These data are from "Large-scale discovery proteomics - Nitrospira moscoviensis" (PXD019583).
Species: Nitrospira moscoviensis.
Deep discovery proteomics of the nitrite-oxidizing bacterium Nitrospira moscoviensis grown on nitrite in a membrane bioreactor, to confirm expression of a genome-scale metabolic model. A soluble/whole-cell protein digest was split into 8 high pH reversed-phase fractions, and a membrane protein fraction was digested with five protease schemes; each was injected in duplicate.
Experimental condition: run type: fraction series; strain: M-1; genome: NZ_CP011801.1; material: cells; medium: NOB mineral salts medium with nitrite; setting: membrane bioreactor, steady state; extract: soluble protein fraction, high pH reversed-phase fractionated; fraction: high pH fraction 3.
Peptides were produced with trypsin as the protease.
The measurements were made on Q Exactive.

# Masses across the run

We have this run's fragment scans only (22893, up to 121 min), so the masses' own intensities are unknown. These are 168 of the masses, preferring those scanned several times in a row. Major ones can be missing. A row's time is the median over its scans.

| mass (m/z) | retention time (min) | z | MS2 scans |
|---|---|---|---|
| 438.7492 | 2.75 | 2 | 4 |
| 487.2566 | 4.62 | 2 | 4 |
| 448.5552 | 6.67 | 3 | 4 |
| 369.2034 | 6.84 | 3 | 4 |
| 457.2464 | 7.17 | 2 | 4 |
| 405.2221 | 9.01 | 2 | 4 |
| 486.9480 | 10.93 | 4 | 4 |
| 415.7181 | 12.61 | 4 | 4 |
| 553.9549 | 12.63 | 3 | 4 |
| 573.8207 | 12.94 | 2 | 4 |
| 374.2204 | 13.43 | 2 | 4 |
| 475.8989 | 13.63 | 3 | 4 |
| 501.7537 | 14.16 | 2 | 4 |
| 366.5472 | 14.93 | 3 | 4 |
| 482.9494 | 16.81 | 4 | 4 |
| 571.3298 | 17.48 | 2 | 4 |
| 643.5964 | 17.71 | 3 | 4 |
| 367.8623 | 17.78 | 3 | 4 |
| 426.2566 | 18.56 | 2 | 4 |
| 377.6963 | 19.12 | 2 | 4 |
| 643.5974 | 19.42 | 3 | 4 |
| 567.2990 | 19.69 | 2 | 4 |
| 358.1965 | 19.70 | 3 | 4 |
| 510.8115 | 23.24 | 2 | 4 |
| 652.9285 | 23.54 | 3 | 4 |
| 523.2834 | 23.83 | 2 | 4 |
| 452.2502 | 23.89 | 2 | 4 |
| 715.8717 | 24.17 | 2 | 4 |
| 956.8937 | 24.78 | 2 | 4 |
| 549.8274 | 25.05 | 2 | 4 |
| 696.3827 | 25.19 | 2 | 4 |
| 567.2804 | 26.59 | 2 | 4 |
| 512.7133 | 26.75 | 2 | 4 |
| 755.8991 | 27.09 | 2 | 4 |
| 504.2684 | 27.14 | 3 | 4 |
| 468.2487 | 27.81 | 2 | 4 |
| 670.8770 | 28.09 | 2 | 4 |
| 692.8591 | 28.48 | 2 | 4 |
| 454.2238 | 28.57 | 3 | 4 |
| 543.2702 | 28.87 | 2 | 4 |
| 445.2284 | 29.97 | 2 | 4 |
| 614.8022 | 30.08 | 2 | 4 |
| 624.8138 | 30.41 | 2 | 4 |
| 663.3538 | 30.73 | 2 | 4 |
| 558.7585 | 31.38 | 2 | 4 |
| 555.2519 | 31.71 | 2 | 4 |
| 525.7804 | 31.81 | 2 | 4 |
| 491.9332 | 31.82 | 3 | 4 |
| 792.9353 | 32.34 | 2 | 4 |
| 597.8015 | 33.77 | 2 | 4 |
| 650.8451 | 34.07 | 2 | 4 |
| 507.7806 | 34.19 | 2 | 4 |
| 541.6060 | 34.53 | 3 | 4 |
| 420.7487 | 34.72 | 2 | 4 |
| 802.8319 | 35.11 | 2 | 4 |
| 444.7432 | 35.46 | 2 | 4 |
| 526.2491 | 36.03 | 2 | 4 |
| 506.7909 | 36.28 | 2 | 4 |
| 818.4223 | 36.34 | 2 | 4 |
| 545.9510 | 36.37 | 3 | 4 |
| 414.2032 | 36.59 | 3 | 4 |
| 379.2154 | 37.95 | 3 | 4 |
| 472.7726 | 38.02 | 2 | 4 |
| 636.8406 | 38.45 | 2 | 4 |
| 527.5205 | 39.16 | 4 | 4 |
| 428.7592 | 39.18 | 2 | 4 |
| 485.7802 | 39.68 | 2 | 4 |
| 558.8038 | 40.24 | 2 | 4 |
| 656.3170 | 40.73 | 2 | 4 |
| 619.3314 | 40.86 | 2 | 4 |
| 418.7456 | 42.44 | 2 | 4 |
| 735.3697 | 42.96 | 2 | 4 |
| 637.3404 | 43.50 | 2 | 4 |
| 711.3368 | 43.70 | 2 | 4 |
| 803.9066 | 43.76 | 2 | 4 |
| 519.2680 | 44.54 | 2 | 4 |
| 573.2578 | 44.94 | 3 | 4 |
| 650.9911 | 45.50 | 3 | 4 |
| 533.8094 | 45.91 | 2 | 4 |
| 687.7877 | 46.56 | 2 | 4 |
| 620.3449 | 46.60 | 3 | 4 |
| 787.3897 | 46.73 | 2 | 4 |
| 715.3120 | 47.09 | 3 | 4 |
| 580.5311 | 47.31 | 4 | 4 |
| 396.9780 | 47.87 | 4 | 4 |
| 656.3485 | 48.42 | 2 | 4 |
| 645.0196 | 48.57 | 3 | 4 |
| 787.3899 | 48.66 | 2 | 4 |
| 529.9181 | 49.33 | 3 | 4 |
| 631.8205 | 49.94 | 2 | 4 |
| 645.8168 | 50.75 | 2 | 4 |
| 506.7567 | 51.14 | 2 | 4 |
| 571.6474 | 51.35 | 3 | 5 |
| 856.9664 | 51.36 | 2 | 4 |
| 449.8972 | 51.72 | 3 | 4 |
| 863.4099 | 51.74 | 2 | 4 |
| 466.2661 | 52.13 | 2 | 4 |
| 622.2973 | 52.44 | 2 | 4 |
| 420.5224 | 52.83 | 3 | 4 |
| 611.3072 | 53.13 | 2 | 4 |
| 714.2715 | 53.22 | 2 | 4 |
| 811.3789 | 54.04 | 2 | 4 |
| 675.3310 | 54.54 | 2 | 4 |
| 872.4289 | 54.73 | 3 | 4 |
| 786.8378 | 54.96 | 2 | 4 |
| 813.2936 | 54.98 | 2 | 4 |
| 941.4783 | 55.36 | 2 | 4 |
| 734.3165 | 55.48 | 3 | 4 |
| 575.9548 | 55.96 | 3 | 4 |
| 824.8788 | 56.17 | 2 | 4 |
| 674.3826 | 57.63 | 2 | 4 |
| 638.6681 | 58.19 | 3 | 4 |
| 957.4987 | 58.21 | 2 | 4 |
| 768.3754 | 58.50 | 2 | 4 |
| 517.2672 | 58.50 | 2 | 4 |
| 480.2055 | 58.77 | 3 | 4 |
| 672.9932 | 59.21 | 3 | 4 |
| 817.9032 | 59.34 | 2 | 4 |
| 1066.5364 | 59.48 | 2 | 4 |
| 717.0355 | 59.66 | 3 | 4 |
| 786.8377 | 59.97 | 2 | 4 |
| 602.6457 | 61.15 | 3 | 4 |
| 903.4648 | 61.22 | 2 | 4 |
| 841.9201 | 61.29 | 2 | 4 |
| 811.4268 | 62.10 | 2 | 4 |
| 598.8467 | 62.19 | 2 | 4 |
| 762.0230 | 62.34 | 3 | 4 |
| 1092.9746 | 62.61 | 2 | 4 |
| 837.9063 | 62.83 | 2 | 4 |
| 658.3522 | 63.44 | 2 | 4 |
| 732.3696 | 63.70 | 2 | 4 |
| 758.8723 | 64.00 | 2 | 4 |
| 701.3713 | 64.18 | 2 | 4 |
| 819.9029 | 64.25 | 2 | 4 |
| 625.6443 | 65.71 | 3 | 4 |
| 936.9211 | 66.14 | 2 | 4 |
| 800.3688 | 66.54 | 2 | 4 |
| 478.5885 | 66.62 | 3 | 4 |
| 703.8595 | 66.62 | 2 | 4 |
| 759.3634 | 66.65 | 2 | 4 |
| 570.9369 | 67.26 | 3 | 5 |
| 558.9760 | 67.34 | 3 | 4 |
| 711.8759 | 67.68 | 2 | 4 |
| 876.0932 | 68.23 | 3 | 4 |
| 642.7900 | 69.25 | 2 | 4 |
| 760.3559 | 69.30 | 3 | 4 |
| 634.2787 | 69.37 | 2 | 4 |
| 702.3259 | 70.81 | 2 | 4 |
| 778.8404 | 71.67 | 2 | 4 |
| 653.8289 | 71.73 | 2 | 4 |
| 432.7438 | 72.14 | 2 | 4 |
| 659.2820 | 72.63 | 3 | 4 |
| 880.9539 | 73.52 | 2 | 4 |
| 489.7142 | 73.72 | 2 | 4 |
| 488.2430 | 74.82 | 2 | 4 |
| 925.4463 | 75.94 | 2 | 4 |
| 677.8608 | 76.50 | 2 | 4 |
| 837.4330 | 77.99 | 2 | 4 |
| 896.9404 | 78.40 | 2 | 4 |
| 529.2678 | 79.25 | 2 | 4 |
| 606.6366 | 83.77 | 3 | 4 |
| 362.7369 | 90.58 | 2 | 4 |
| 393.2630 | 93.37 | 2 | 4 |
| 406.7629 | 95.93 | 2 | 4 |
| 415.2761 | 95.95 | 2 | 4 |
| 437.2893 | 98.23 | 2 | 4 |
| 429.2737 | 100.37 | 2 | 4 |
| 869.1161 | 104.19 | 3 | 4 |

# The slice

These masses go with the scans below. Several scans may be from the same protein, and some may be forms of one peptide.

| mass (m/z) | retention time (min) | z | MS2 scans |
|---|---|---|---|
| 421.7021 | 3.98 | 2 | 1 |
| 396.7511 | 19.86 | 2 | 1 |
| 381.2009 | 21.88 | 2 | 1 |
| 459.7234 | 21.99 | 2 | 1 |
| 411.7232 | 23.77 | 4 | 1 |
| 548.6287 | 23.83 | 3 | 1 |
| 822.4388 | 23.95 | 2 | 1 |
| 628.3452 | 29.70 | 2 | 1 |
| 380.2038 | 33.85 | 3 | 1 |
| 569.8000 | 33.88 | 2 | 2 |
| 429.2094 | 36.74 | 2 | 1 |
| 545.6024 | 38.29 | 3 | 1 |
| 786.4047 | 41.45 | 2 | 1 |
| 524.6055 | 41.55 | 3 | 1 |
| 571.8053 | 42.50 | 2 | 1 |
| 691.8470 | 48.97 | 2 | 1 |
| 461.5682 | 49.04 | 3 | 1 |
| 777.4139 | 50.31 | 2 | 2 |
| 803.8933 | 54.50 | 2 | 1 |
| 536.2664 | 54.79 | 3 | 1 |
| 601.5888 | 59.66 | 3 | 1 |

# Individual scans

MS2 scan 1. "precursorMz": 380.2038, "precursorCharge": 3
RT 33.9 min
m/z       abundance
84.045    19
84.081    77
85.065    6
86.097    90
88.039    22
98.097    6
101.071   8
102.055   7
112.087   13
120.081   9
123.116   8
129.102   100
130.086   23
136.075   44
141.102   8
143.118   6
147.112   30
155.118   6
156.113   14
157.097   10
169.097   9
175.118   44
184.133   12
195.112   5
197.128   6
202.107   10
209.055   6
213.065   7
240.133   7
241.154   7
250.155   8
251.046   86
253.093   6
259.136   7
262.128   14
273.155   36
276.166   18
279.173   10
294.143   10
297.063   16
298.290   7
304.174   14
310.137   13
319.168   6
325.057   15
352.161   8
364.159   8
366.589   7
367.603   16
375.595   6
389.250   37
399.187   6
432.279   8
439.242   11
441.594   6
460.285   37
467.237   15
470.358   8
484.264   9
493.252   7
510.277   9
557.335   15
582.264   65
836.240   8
Putative peptide: RFYDPALTR
Posterior probability: 99%
Close rivals: none
Peak labels:
ion	m/z
immonium L/I	86.097
immonium D	88.039
immonium R-NH3	112.087
immonium F	120.081
immonium Y	136.075
y1	175.118
y2-NH3	259.136
y2	276.166
y5++	279.173
b2	304.174
y3	389.250
a3	439.242
y4	460.285
b3	467.237
y5	557.335
b4	582.264

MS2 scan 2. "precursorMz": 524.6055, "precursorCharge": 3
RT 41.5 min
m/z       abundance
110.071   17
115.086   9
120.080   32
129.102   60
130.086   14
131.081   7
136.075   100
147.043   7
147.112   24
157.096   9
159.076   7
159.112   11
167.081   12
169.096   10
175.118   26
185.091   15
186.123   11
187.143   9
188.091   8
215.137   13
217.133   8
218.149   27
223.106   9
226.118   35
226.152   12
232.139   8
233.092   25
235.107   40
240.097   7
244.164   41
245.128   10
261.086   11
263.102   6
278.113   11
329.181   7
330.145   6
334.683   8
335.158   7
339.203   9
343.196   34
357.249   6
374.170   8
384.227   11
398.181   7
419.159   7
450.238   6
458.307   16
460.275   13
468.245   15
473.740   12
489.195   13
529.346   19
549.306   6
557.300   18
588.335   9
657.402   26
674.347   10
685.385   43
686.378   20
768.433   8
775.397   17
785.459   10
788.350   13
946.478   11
Putative peptide: GKPFEDGGVPQIEAK
Posterior probability: 99%
Close rivals: none
Peak labels:
ion	m/z
immonium F	120.080
y1-H2O	129.102
y1-NH3	130.086
y1	147.112
b2-NH3	169.096
b2	186.123
y2	218.149
y3-H2O	329.181
y6-NH3++	334.683
PQI internal	339.203
y6++	343.196
PFE internal	374.170
y4	460.275
PQIE internal	468.245
PFED internal	489.195
y5	588.335
y6	685.385
b8	788.350

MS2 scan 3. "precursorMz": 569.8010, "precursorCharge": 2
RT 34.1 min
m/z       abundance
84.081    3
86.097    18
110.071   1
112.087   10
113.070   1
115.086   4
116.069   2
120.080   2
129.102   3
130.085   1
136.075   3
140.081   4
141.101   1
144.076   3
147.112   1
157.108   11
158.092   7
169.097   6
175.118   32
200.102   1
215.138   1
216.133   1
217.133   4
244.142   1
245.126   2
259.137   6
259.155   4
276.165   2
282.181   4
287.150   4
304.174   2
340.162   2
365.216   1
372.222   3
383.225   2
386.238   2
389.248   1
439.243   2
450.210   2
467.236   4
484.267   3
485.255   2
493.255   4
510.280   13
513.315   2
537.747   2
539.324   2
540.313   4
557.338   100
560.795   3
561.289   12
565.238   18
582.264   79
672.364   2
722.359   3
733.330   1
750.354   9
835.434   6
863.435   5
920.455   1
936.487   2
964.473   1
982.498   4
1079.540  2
Same neutral mass as scan 1, at another charge and at about the same time. The peaks in common include that scan's b2, b3, b4, y1, y2, y3 and y5.
Putative peptide: RFYDPALTR
Posterior probability: 99%
Close rivals: none
Peak labels:
ion	m/z
immonium L/I	86.097
immonium R-NH3	112.087
immonium F	120.080
immonium Y	136.075
PA-CO internal	141.101
y1-H2O	157.108
y1-NH3	158.092
PA internal	169.097
y1	175.118
LT internal	215.138
y2-NH3	259.137
y2	276.165
PAL internal	282.181
b2-NH3	287.150
b2	304.174
b5++	340.162
y3-NH3	372.222
PALT internal	383.225
y3	389.248
a3	439.243
b3-NH3	450.210
b3	467.236
y5-H2O	539.324
y5-NH3	540.313
y5	557.338
precursor-H2O++	560.795
precursor-NH3++	561.289
b4-NH3	565.238
b4	582.264
y6	672.364
a6	722.359
b6-NH3	733.330
b6	750.354
y7	835.434
b7	863.435
y8	982.498

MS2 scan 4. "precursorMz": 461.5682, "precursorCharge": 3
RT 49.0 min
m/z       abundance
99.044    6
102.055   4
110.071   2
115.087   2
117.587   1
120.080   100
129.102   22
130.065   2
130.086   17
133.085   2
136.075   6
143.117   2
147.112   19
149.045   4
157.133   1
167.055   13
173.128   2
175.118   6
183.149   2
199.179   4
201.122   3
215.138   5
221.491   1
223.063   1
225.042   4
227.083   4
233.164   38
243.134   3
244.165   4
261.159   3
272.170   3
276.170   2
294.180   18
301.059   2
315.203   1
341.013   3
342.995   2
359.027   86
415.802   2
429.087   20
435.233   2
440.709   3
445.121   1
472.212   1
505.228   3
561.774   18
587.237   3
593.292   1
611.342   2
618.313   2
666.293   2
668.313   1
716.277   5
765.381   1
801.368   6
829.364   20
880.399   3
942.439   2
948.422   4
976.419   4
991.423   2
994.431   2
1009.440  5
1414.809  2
Putative peptide: FILEDREGEFK
Posterior probability: 99%
Close rivals: none
Peak labels:
ion	m/z
immonium E	102.055
immonium F	120.080
y1-H2O	129.102
y1-NH3	130.086
y1	147.112
LE-CO internal	215.138
a2	233.164
LE internal	243.134
b2	261.159
y2-H2O	276.170
y2	294.180
y7++	440.709
REGE internal	472.212
y8++	505.228
y9++	561.774
b5	618.313
y6	765.381
y7	880.399
y8-H2O	991.423
y8	1009.440

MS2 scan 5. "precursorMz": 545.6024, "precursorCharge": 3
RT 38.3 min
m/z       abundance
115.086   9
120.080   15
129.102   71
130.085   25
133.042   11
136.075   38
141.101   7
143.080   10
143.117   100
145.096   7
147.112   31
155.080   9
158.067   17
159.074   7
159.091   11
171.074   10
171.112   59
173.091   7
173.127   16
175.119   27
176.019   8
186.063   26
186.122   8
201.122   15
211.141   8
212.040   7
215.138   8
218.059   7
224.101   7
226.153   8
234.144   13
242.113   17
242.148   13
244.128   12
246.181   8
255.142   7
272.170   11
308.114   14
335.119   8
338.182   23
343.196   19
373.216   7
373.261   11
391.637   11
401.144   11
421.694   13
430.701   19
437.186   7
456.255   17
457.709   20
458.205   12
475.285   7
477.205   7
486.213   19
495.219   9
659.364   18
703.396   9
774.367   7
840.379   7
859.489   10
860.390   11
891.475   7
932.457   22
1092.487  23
Putative peptide: VAATSLC[Carbamidomethyl]GTDAHIYR
Posterior probability: 99%
Close rivals: none
Peak labels:
ion	m/z
immonium C(cam)	133.042
immonium Y	136.075
a2	143.117
b2	171.112
y1	175.119
b3	242.148
AAT internal	244.128
y2	338.182
b4	343.196
y5	659.364
y8	932.457
y9	1092.487

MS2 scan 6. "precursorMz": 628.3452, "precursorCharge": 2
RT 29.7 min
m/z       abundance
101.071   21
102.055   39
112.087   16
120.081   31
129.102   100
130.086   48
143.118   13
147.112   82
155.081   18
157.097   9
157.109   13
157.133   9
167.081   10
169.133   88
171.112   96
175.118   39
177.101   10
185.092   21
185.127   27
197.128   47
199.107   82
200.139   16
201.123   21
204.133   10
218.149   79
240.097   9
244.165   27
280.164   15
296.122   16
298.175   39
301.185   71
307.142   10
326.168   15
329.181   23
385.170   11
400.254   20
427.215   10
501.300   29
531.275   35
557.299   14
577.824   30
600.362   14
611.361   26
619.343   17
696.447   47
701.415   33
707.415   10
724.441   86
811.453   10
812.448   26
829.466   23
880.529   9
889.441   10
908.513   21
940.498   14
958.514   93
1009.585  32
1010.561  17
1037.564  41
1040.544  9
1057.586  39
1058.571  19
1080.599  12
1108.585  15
Putative peptide: TPVEQTVTVGPK
Posterior probability: 99%
Close rivals: none
Peak labels:
ion	m/z
immonium Q	101.071
immonium E	102.055
y1-H2O	129.102
y1-NH3	130.086
y1	147.112
GP internal	155.081
VG internal	157.097
PV-CO internal	169.133
a2	171.112
PV internal	197.128
b2	199.107
TV internal	201.123
y2	244.165
b3-H2O	280.164
b3	298.175
y3	301.185
PVE internal	326.168
QTV internal	329.181
y4	400.254
b4	427.215
y5	501.300
y11++	577.824
y6	600.362
precursor-H2O++	619.343
y7	701.415
y8-H2O	811.453
y8-NH3	812.448
y8	829.466
y9-H2O	940.498
y9	958.514
y10-NH3	1040.544
y10	1057.586

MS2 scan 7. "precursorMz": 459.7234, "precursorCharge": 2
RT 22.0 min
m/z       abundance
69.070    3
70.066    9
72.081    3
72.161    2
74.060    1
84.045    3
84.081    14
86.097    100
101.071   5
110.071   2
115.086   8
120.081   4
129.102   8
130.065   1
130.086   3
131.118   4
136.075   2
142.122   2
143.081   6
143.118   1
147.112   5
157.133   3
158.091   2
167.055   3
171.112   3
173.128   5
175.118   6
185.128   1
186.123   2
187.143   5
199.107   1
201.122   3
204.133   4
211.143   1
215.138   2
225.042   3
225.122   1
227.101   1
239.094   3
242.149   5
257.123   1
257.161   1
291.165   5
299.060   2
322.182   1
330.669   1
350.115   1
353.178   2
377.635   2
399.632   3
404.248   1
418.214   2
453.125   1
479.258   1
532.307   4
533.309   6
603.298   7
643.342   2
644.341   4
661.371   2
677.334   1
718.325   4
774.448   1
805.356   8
Putative peptide: ISDGQGWR
Posterior probability: 98%
Close rivals: none
Peak labels:
ion	m/z
immonium Q-NH3	84.045
immonium L/I	86.097
immonium Q	101.071
y1-NH3	158.091
a2	173.128
y1	175.118
b2	201.122
y3	418.214
y5	603.298
y6	718.325
y7	805.356

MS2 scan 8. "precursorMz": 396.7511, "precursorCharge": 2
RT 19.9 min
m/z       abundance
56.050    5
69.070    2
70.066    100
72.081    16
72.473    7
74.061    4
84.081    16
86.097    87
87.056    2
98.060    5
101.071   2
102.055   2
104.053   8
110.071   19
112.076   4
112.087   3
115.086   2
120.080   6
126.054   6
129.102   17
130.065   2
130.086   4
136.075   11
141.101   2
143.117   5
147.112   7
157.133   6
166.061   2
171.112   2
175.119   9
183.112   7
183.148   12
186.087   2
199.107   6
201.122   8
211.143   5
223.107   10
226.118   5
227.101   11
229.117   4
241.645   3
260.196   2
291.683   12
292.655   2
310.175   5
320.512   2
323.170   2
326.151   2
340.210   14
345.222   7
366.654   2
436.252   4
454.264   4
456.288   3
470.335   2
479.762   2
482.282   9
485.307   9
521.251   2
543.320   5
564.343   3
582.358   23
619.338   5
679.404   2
Putative peptide: IPPPQLK
Posterior probability: 95%
Close rivals: none
Peak labels:
ion	m/z
immonium P	70.066
immonium K-NH3	84.081
immonium L/I	86.097
immonium Q	101.071
y1-H2O	129.102
y1-NH3	130.086
y1	147.112
a2	183.148
b2	211.143
PQ internal	226.118
y2	260.196
y5++	291.683
PPQ internal	323.170
y6++	340.210
PPQL internal	436.252
y4	485.307
y5	582.358
y6	679.404

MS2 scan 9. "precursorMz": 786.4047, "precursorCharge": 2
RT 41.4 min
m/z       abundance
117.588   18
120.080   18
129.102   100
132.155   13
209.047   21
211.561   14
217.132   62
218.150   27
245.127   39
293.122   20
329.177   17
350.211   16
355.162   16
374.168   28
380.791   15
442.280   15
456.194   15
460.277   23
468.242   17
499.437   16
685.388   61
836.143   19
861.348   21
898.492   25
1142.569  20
Same neutral mass as scan 2, at another charge and at about the same time. The peaks in common include scan 2's y2, y4 and y6.
Putative peptide: GKPFEDGGVPQIEAK
Posterior probability: 90%
Close rivals: none
Peak labels:
ion	m/z
immonium F	120.080
y1-H2O	129.102
y2	218.150
y4	460.277
PQIE internal	468.242
y6	685.388
y9	898.492
y11	1142.569

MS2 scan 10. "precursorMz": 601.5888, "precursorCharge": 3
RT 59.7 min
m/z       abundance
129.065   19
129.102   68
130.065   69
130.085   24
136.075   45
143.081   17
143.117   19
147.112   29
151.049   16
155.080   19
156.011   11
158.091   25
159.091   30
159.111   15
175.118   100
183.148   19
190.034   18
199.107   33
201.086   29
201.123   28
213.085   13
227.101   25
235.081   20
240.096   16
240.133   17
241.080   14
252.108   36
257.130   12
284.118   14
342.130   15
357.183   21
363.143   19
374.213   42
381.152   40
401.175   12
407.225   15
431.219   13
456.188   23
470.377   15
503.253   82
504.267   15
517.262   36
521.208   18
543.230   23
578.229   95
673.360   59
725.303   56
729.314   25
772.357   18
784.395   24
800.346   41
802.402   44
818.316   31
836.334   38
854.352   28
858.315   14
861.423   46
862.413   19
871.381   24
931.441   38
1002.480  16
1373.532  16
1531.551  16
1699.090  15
Putative peptide: ENHPGWDIEFGAC[Carbamidomethyl]DR
Posterior probability: 99%
Close rivals: none
Peak labels:
ion	m/z
y1-NH3	158.091
immonium W	159.091
y1	175.118
y4-H2O++	252.108
b3-H2O	363.143
b3	381.152
PGWD internal	456.188
y4	521.208
y5	578.229
y6	725.303
b7-H2O	818.316
b7	836.334
y7	854.352
Probably co-isolated: NHSFGWAAEEAVEQAR/3 at m/z 601.28, with y3 374.213, y4 503.253, b5 543.230, y6 673.360, b6 729.314, b7 800.346, y7 802.402, b8 871.381, y8 931.441, y9 1002.480

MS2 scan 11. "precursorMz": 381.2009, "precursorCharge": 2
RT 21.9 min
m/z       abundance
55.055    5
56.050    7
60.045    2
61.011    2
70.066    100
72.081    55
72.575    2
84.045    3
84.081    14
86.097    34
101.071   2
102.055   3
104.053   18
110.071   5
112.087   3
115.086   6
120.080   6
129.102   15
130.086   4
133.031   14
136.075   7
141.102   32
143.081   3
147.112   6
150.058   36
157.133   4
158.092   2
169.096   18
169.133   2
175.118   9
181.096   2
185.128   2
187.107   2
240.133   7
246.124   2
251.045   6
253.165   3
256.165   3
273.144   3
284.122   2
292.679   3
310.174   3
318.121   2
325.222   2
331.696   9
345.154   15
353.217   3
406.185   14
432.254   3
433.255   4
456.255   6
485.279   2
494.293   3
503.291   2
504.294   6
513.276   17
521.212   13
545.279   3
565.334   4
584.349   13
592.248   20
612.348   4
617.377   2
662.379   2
Putative peptide: LRADGVM
Posterior probability: 80%
Close rivals: none
Peak labels:
ion	m/z
immonium V	72.081
immonium L/I	86.097
immonium M	104.053
immonium R-NH3	112.087
y1	150.058
b2-NH3	253.165
b4	456.255
b5	513.276
a6	584.349
b6	612.348

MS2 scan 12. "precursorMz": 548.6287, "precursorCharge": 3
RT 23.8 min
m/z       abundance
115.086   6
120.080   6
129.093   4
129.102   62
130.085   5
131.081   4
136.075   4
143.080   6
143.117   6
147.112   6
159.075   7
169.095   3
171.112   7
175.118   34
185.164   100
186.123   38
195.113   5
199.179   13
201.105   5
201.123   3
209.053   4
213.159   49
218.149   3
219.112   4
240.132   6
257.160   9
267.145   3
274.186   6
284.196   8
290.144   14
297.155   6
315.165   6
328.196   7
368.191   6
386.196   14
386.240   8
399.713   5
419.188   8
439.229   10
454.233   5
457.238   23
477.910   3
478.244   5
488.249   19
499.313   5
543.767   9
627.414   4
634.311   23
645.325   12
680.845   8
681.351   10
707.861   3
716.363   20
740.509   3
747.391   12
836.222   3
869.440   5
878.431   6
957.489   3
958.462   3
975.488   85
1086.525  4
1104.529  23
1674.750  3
Putative peptide: LVAAGKEPMLSKEDR
Posterior probability: 99%
Close rivals: none
Peak labels:
ion	m/z
AA-CO internal	115.086
AA internal	143.080
VA-CO internal	143.117
VA internal	171.112
y1	175.118
a2	185.164
GK internal	186.123
LS internal	201.123
b2	213.159
AGK internal	257.160
b3	284.196
y2	290.144
GKE-H2O internal	297.155
GKE internal	315.165
AAGK internal	328.196
y3	419.188
y12+++	454.233
y13+++	477.910
y13+++ 13C	478.244
y8++	488.249
y9-H2O++	543.767
y5	634.311
y11++	645.325
y12++	680.845
y12++ 13C	681.351
y13++	716.363
y6	747.391
y7	878.431
y8-NH3	958.462
y8	975.488
y9-H2O	1086.525
y9	1104.529

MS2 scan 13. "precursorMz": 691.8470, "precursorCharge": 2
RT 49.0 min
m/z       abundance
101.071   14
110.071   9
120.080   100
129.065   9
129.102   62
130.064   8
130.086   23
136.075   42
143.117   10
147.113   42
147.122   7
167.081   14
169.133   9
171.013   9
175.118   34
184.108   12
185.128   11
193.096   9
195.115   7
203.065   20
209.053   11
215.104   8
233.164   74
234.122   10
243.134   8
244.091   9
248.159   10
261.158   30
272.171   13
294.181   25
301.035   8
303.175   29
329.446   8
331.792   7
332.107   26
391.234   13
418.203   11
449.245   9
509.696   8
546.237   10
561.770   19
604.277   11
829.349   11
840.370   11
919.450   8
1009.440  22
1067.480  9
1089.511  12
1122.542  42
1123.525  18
Same neutral mass as scan 4, in a different charge state and at about the same time. Shared peaks include scan 4's b2, y1, y2, y8 and y9++.
Putative peptide: FILEDREGEFK
Posterior probability: 90%
Close rivals: none
Peak labels:
ion	m/z
immonium F	120.080
y1-H2O	129.102
y1-NH3	130.086
y1	147.113
a2	233.164
LE internal	243.134
b2	261.158
y2	294.181
y9++	561.770
y8	1009.440
b9	1089.511
y9	1122.542

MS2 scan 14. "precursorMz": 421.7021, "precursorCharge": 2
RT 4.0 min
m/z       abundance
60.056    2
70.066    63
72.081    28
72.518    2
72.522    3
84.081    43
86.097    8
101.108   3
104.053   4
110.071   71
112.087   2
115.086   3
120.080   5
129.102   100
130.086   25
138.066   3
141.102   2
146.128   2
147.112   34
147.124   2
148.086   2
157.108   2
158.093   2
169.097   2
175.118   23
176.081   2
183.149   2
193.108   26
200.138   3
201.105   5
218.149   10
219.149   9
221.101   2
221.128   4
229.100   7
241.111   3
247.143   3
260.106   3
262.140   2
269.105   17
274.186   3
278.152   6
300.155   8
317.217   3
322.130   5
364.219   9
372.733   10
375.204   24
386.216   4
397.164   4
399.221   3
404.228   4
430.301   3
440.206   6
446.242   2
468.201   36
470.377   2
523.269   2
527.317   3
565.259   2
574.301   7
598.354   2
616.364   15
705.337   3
Putative peptide: HMAGAPMK
Posterior probability: 99%
Close rivals: none
Peak labels:
ion	m/z
immonium P	70.066
immonium K-NH3	84.081
immonium K	101.108
immonium M	104.053
immonium H	110.071
y1-H2O	129.102
y1-NH3	130.086
AP-CO internal	141.102
y1	147.112
AP internal	169.097
PM-CO internal	201.105
PM internal	229.100
a2	241.111
MAG internal	260.106
b2	269.105
y2	278.152
b3-H2O	322.130
y3	375.204
b4	397.164
a5	440.206
y4	446.242
b5	468.201
b6	565.259
y6	574.301
y7	705.337
Probably co-isolated: VKGELVAK/2 at m/z 422.27, with y2 218.149, y3 317.217, y4 430.301, b5 527.317, y6 616.364

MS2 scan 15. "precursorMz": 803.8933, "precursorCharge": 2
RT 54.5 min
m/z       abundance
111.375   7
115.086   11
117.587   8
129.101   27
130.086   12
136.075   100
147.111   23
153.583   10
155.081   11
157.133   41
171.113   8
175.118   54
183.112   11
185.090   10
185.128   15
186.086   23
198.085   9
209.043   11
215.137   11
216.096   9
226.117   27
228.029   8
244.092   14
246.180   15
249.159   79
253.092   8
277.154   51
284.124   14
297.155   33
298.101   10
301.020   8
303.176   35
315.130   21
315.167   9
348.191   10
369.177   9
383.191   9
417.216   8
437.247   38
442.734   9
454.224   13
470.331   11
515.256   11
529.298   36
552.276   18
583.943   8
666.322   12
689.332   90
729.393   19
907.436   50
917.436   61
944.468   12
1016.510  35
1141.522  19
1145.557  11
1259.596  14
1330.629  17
Putative peptide: LYANEVLDHDYVR
Posterior probability: 99%
Close rivals: none
Peak labels:
ion	m/z
immonium Y	136.075
y1	175.118
AN internal	186.086
NE-CO internal	216.096
NE internal	244.092
a2	249.159
DH internal	253.092
b2	277.154
ANE internal	315.130
b3	348.191
y3	437.247
y4	552.276
y5	689.332
y7	917.436
y8	1016.510
y9	1145.557
y10	1259.596
y11	1330.629

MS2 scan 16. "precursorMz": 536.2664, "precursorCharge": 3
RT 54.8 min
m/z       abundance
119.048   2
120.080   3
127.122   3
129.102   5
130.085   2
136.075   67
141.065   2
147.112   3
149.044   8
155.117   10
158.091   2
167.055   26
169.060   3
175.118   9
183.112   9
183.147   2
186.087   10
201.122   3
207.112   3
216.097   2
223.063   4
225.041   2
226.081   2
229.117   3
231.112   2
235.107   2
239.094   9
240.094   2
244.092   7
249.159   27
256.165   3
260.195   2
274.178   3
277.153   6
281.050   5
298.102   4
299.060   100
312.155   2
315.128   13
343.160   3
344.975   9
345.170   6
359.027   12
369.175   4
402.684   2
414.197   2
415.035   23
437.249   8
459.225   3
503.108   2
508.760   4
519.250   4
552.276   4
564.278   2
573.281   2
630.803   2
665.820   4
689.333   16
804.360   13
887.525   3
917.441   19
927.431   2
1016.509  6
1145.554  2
The same neutral mass as scan 15, in a different charge state and at about the same time. The peaks in common include scan 15's b2, y1, y3, y4, y5, y7, y8 and y9.
Putative peptide: LYANEVLDHDYVR
Posterior probability: 99%
Close rivals: none
Peak labels:
ion	m/z
immonium Y	136.075
y1-NH3	158.091
y1	175.118
a2	249.159
b2	277.153
ANE internal	315.128
NEV internal	343.160
y5++	345.170
y6++	402.684
ANEV internal	414.197
y3	437.249
y7++	459.225
y8++	508.760
b9-H2O++	519.250
y4	552.276
y9-H2O++	564.278
y9++	573.281
y11++	665.820
y5	689.333
y6	804.360
y7	917.441
y8	1016.509
y9	1145.554

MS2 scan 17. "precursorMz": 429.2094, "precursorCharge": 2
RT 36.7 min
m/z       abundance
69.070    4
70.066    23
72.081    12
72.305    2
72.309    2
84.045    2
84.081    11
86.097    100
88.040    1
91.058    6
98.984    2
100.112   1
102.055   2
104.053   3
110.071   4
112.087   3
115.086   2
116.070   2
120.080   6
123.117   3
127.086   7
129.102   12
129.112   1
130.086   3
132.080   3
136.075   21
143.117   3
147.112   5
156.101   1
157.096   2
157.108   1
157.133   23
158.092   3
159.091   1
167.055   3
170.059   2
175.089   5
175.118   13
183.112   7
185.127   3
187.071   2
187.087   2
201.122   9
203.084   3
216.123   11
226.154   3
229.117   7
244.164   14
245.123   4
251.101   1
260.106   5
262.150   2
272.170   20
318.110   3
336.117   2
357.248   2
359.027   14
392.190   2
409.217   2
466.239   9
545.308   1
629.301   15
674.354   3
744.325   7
Putative peptide: IDYGFSR
Posterior probability: 99%
Close rivals: none
Peak labels:
ion	m/z
immonium L/I	86.097
immonium D	88.040
immonium R-NH3	112.087
immonium F	120.080
immonium R	129.112
immonium Y	136.075
y1-H2O	157.108
y1-NH3	158.092
y1	175.118
a2	201.122
b2	229.117
y2-NH3	245.123
y2	262.150
DYG internal	336.117
y3-NH3	392.190
y3	409.217
y4	466.239
y5	629.301
y6	744.325

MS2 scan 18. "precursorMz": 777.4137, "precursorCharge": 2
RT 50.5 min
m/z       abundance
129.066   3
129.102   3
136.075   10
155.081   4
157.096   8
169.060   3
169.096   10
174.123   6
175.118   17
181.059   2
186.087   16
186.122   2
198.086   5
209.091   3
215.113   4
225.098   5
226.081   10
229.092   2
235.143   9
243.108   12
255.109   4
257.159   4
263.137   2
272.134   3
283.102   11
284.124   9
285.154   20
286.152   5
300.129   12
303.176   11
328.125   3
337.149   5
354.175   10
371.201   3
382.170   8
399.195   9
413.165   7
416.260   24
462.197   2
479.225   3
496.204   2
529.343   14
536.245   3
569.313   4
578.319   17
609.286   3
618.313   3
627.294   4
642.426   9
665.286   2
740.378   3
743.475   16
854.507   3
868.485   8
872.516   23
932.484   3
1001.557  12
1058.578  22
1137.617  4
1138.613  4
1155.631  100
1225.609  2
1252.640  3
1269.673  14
Putative peptide: VGQNPGEETLILQR
Posterior probability: 99%
Close rivals: none
Peak labels:
ion	m/z
a2	129.102
PG internal	155.081
b2	157.096
y1	175.118
GQ internal	186.087
QN-CO internal	215.113
QN internal	243.108
a3	257.159
PGE internal	284.124
b3	285.154
y2-NH3	286.152
GQN internal	300.129
y2	303.176
a4	371.201
b4-NH3	382.170
b4	399.195
PGEE internal	413.165
y3	416.260
b5-NH3	479.225
y4	529.343
b6-NH3	536.245
y10-H2O++	569.313
y10++	578.319
PGEETL internal	627.294
y5	642.426
b7-NH3	665.286
y6	743.475
y7-H2O	854.507
y7	872.516
y8	1001.557
y9	1058.578
y10-H2O	1137.617
y10-NH3	1138.613
y10	1155.631
y11-NH3	1252.640
y11	1269.673

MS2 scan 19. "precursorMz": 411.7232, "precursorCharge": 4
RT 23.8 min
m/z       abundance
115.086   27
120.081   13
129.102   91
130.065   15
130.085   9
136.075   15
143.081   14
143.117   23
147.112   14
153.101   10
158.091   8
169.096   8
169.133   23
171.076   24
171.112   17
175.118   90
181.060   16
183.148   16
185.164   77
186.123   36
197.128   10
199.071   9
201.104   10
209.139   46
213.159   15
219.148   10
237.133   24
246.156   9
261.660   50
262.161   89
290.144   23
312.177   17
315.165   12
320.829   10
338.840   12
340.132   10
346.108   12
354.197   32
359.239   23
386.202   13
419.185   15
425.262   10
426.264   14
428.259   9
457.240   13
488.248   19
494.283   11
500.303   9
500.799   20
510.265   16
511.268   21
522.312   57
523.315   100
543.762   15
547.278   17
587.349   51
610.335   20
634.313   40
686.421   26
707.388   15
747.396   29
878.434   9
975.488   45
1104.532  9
Same neutral mass as scan 12, at another charge and at about the same time. Recurring here: scan 12's y2, y3, y5, y6, y7, y8, y8++ and y9.
Putative peptide: LVAAGKEPMLSKEDR
Posterior probability: 99%
Close rivals: none
Peak labels:
ion	m/z
y1-NH3	158.091
y1	175.118
a2	185.164
b2	213.159
b6-NH3++	262.161
y2	290.144
GKE internal	315.165
AGKE internal	386.202
y3	419.185
y8++	488.248
y9-H2O++	543.762
y4	547.278
y5	634.313
y6	747.396
y7	878.434
y8	975.488
y9	1104.532

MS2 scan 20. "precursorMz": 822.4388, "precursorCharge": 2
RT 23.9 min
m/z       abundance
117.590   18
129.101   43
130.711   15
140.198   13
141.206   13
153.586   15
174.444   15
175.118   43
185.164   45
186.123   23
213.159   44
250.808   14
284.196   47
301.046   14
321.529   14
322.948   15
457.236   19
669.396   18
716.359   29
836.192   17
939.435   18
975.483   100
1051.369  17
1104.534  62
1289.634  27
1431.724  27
Same neutral mass as scan 19, in a different charge state and at about the same time. Shared peaks include scan 19's b2, y1, y8 and y9.
Putative peptide: LVAAGKEPMLSKEDR
Posterior probability: 90%
Close rivals: none
Peak labels:
ion	m/z
y1	175.118
a2	185.164
GK internal	186.123
b2	213.159
b3	284.196
b7	669.396
y13++	716.359
y8	975.483
y9	1104.534
y11	1289.634
y13	1431.724

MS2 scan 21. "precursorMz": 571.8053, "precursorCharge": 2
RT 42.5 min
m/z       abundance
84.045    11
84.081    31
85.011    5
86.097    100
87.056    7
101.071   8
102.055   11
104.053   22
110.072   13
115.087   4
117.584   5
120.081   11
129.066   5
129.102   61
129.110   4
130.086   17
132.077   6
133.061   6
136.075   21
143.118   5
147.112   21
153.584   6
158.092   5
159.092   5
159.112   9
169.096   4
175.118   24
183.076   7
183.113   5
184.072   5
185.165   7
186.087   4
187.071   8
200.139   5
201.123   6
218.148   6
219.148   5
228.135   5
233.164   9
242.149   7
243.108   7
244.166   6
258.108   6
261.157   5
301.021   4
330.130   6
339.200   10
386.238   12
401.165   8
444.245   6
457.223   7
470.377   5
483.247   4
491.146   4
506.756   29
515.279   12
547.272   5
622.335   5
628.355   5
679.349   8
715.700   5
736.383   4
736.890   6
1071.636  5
Putative peptide: unknown

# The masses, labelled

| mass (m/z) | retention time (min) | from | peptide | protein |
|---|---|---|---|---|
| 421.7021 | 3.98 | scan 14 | HMAGAPMK | Uncharacterized protein (A0A0K2GHD6) |
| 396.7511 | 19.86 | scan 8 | IPPPQLK | Uncharacterized protein (A0A0K2GGQ6) |
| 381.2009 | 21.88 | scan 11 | LRADGVM (uncertain) | Uncharacterized protein (A0A0K2GGQ6), if the peptide is right |
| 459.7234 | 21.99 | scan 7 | ISDGQGWR | Uncharacterized protein (A0A0K2GHD6) |
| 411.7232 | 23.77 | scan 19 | LVAAGKEPMLSKEDR | Uncharacterized protein (A0A0K2GGQ6) |
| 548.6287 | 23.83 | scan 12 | LVAAGKEPMLSKEDR | Uncharacterized protein (A0A0K2GGQ6) |
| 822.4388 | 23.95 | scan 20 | LVAAGKEPMLSKEDR | Uncharacterized protein (A0A0K2GGQ6) |
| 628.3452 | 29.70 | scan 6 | TPVEQTVTVGPK | Uncharacterized protein (A0A0K2GHD6) |
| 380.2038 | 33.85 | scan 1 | RFYDPALTR | Uncharacterized protein (A0A0K2GGQ6) |
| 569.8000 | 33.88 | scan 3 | RFYDPALTR | Uncharacterized protein (A0A0K2GGQ6) |
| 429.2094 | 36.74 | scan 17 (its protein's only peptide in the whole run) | IDYGFSR | Putative Surface antigen D15 (A0A0K2G862) (rests on one peptide) |
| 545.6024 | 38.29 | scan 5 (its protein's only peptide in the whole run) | VAATSLC[Carbamidomethyl]GTDAHIYR | tdh (rests on one peptide) |
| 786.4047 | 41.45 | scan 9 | GKPFEDGGVPQIEAK | Uncharacterized protein (A0A0K2GHD6) |
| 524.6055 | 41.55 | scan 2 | GKPFEDGGVPQIEAK | Uncharacterized protein (A0A0K2GHD6) |
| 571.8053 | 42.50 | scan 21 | unknown | - |
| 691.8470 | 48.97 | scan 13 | FILEDREGEFK | Uncharacterized protein (A0A0K2GGQ6) |
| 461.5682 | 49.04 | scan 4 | FILEDREGEFK | Uncharacterized protein (A0A0K2GGQ6) |
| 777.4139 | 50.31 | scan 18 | VGQNPGEETLILQR | Uncharacterized protein (A0A0K2GGQ6) |
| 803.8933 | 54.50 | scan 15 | LYANEVLDHDYVR | Uncharacterized protein (A0A0K2GHD6) |
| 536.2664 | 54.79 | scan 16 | LYANEVLDHDYVR | Uncharacterized protein (A0A0K2GHD6) |
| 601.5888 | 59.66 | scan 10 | ENHPGWDIEFGAC[Carbamidomethyl]DR | Uncharacterized protein (A0A0K2GGQ6) |

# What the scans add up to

- Scans 1, 3, 4, 8, 10, 12, 13, 18, 19 and 20: 6 peptides of Uncharacterized protein (NITMOv2_3627, A0A0K2GGQ6). These scans cover residues 44-54, 133-141, 166-179, 192-206, 217-223 and 305-319 of its 332 residues. Scan 11 may belong here too.
- Scans 2, 6, 7, 9, 14, 15 and 16: 5 peptides of Uncharacterized protein (NITMOv2_3986, A0A0K2GHD6). These scans cover residues 63-70, 96-110, 179-186, 250-261 and 277-289 of its 309 residues.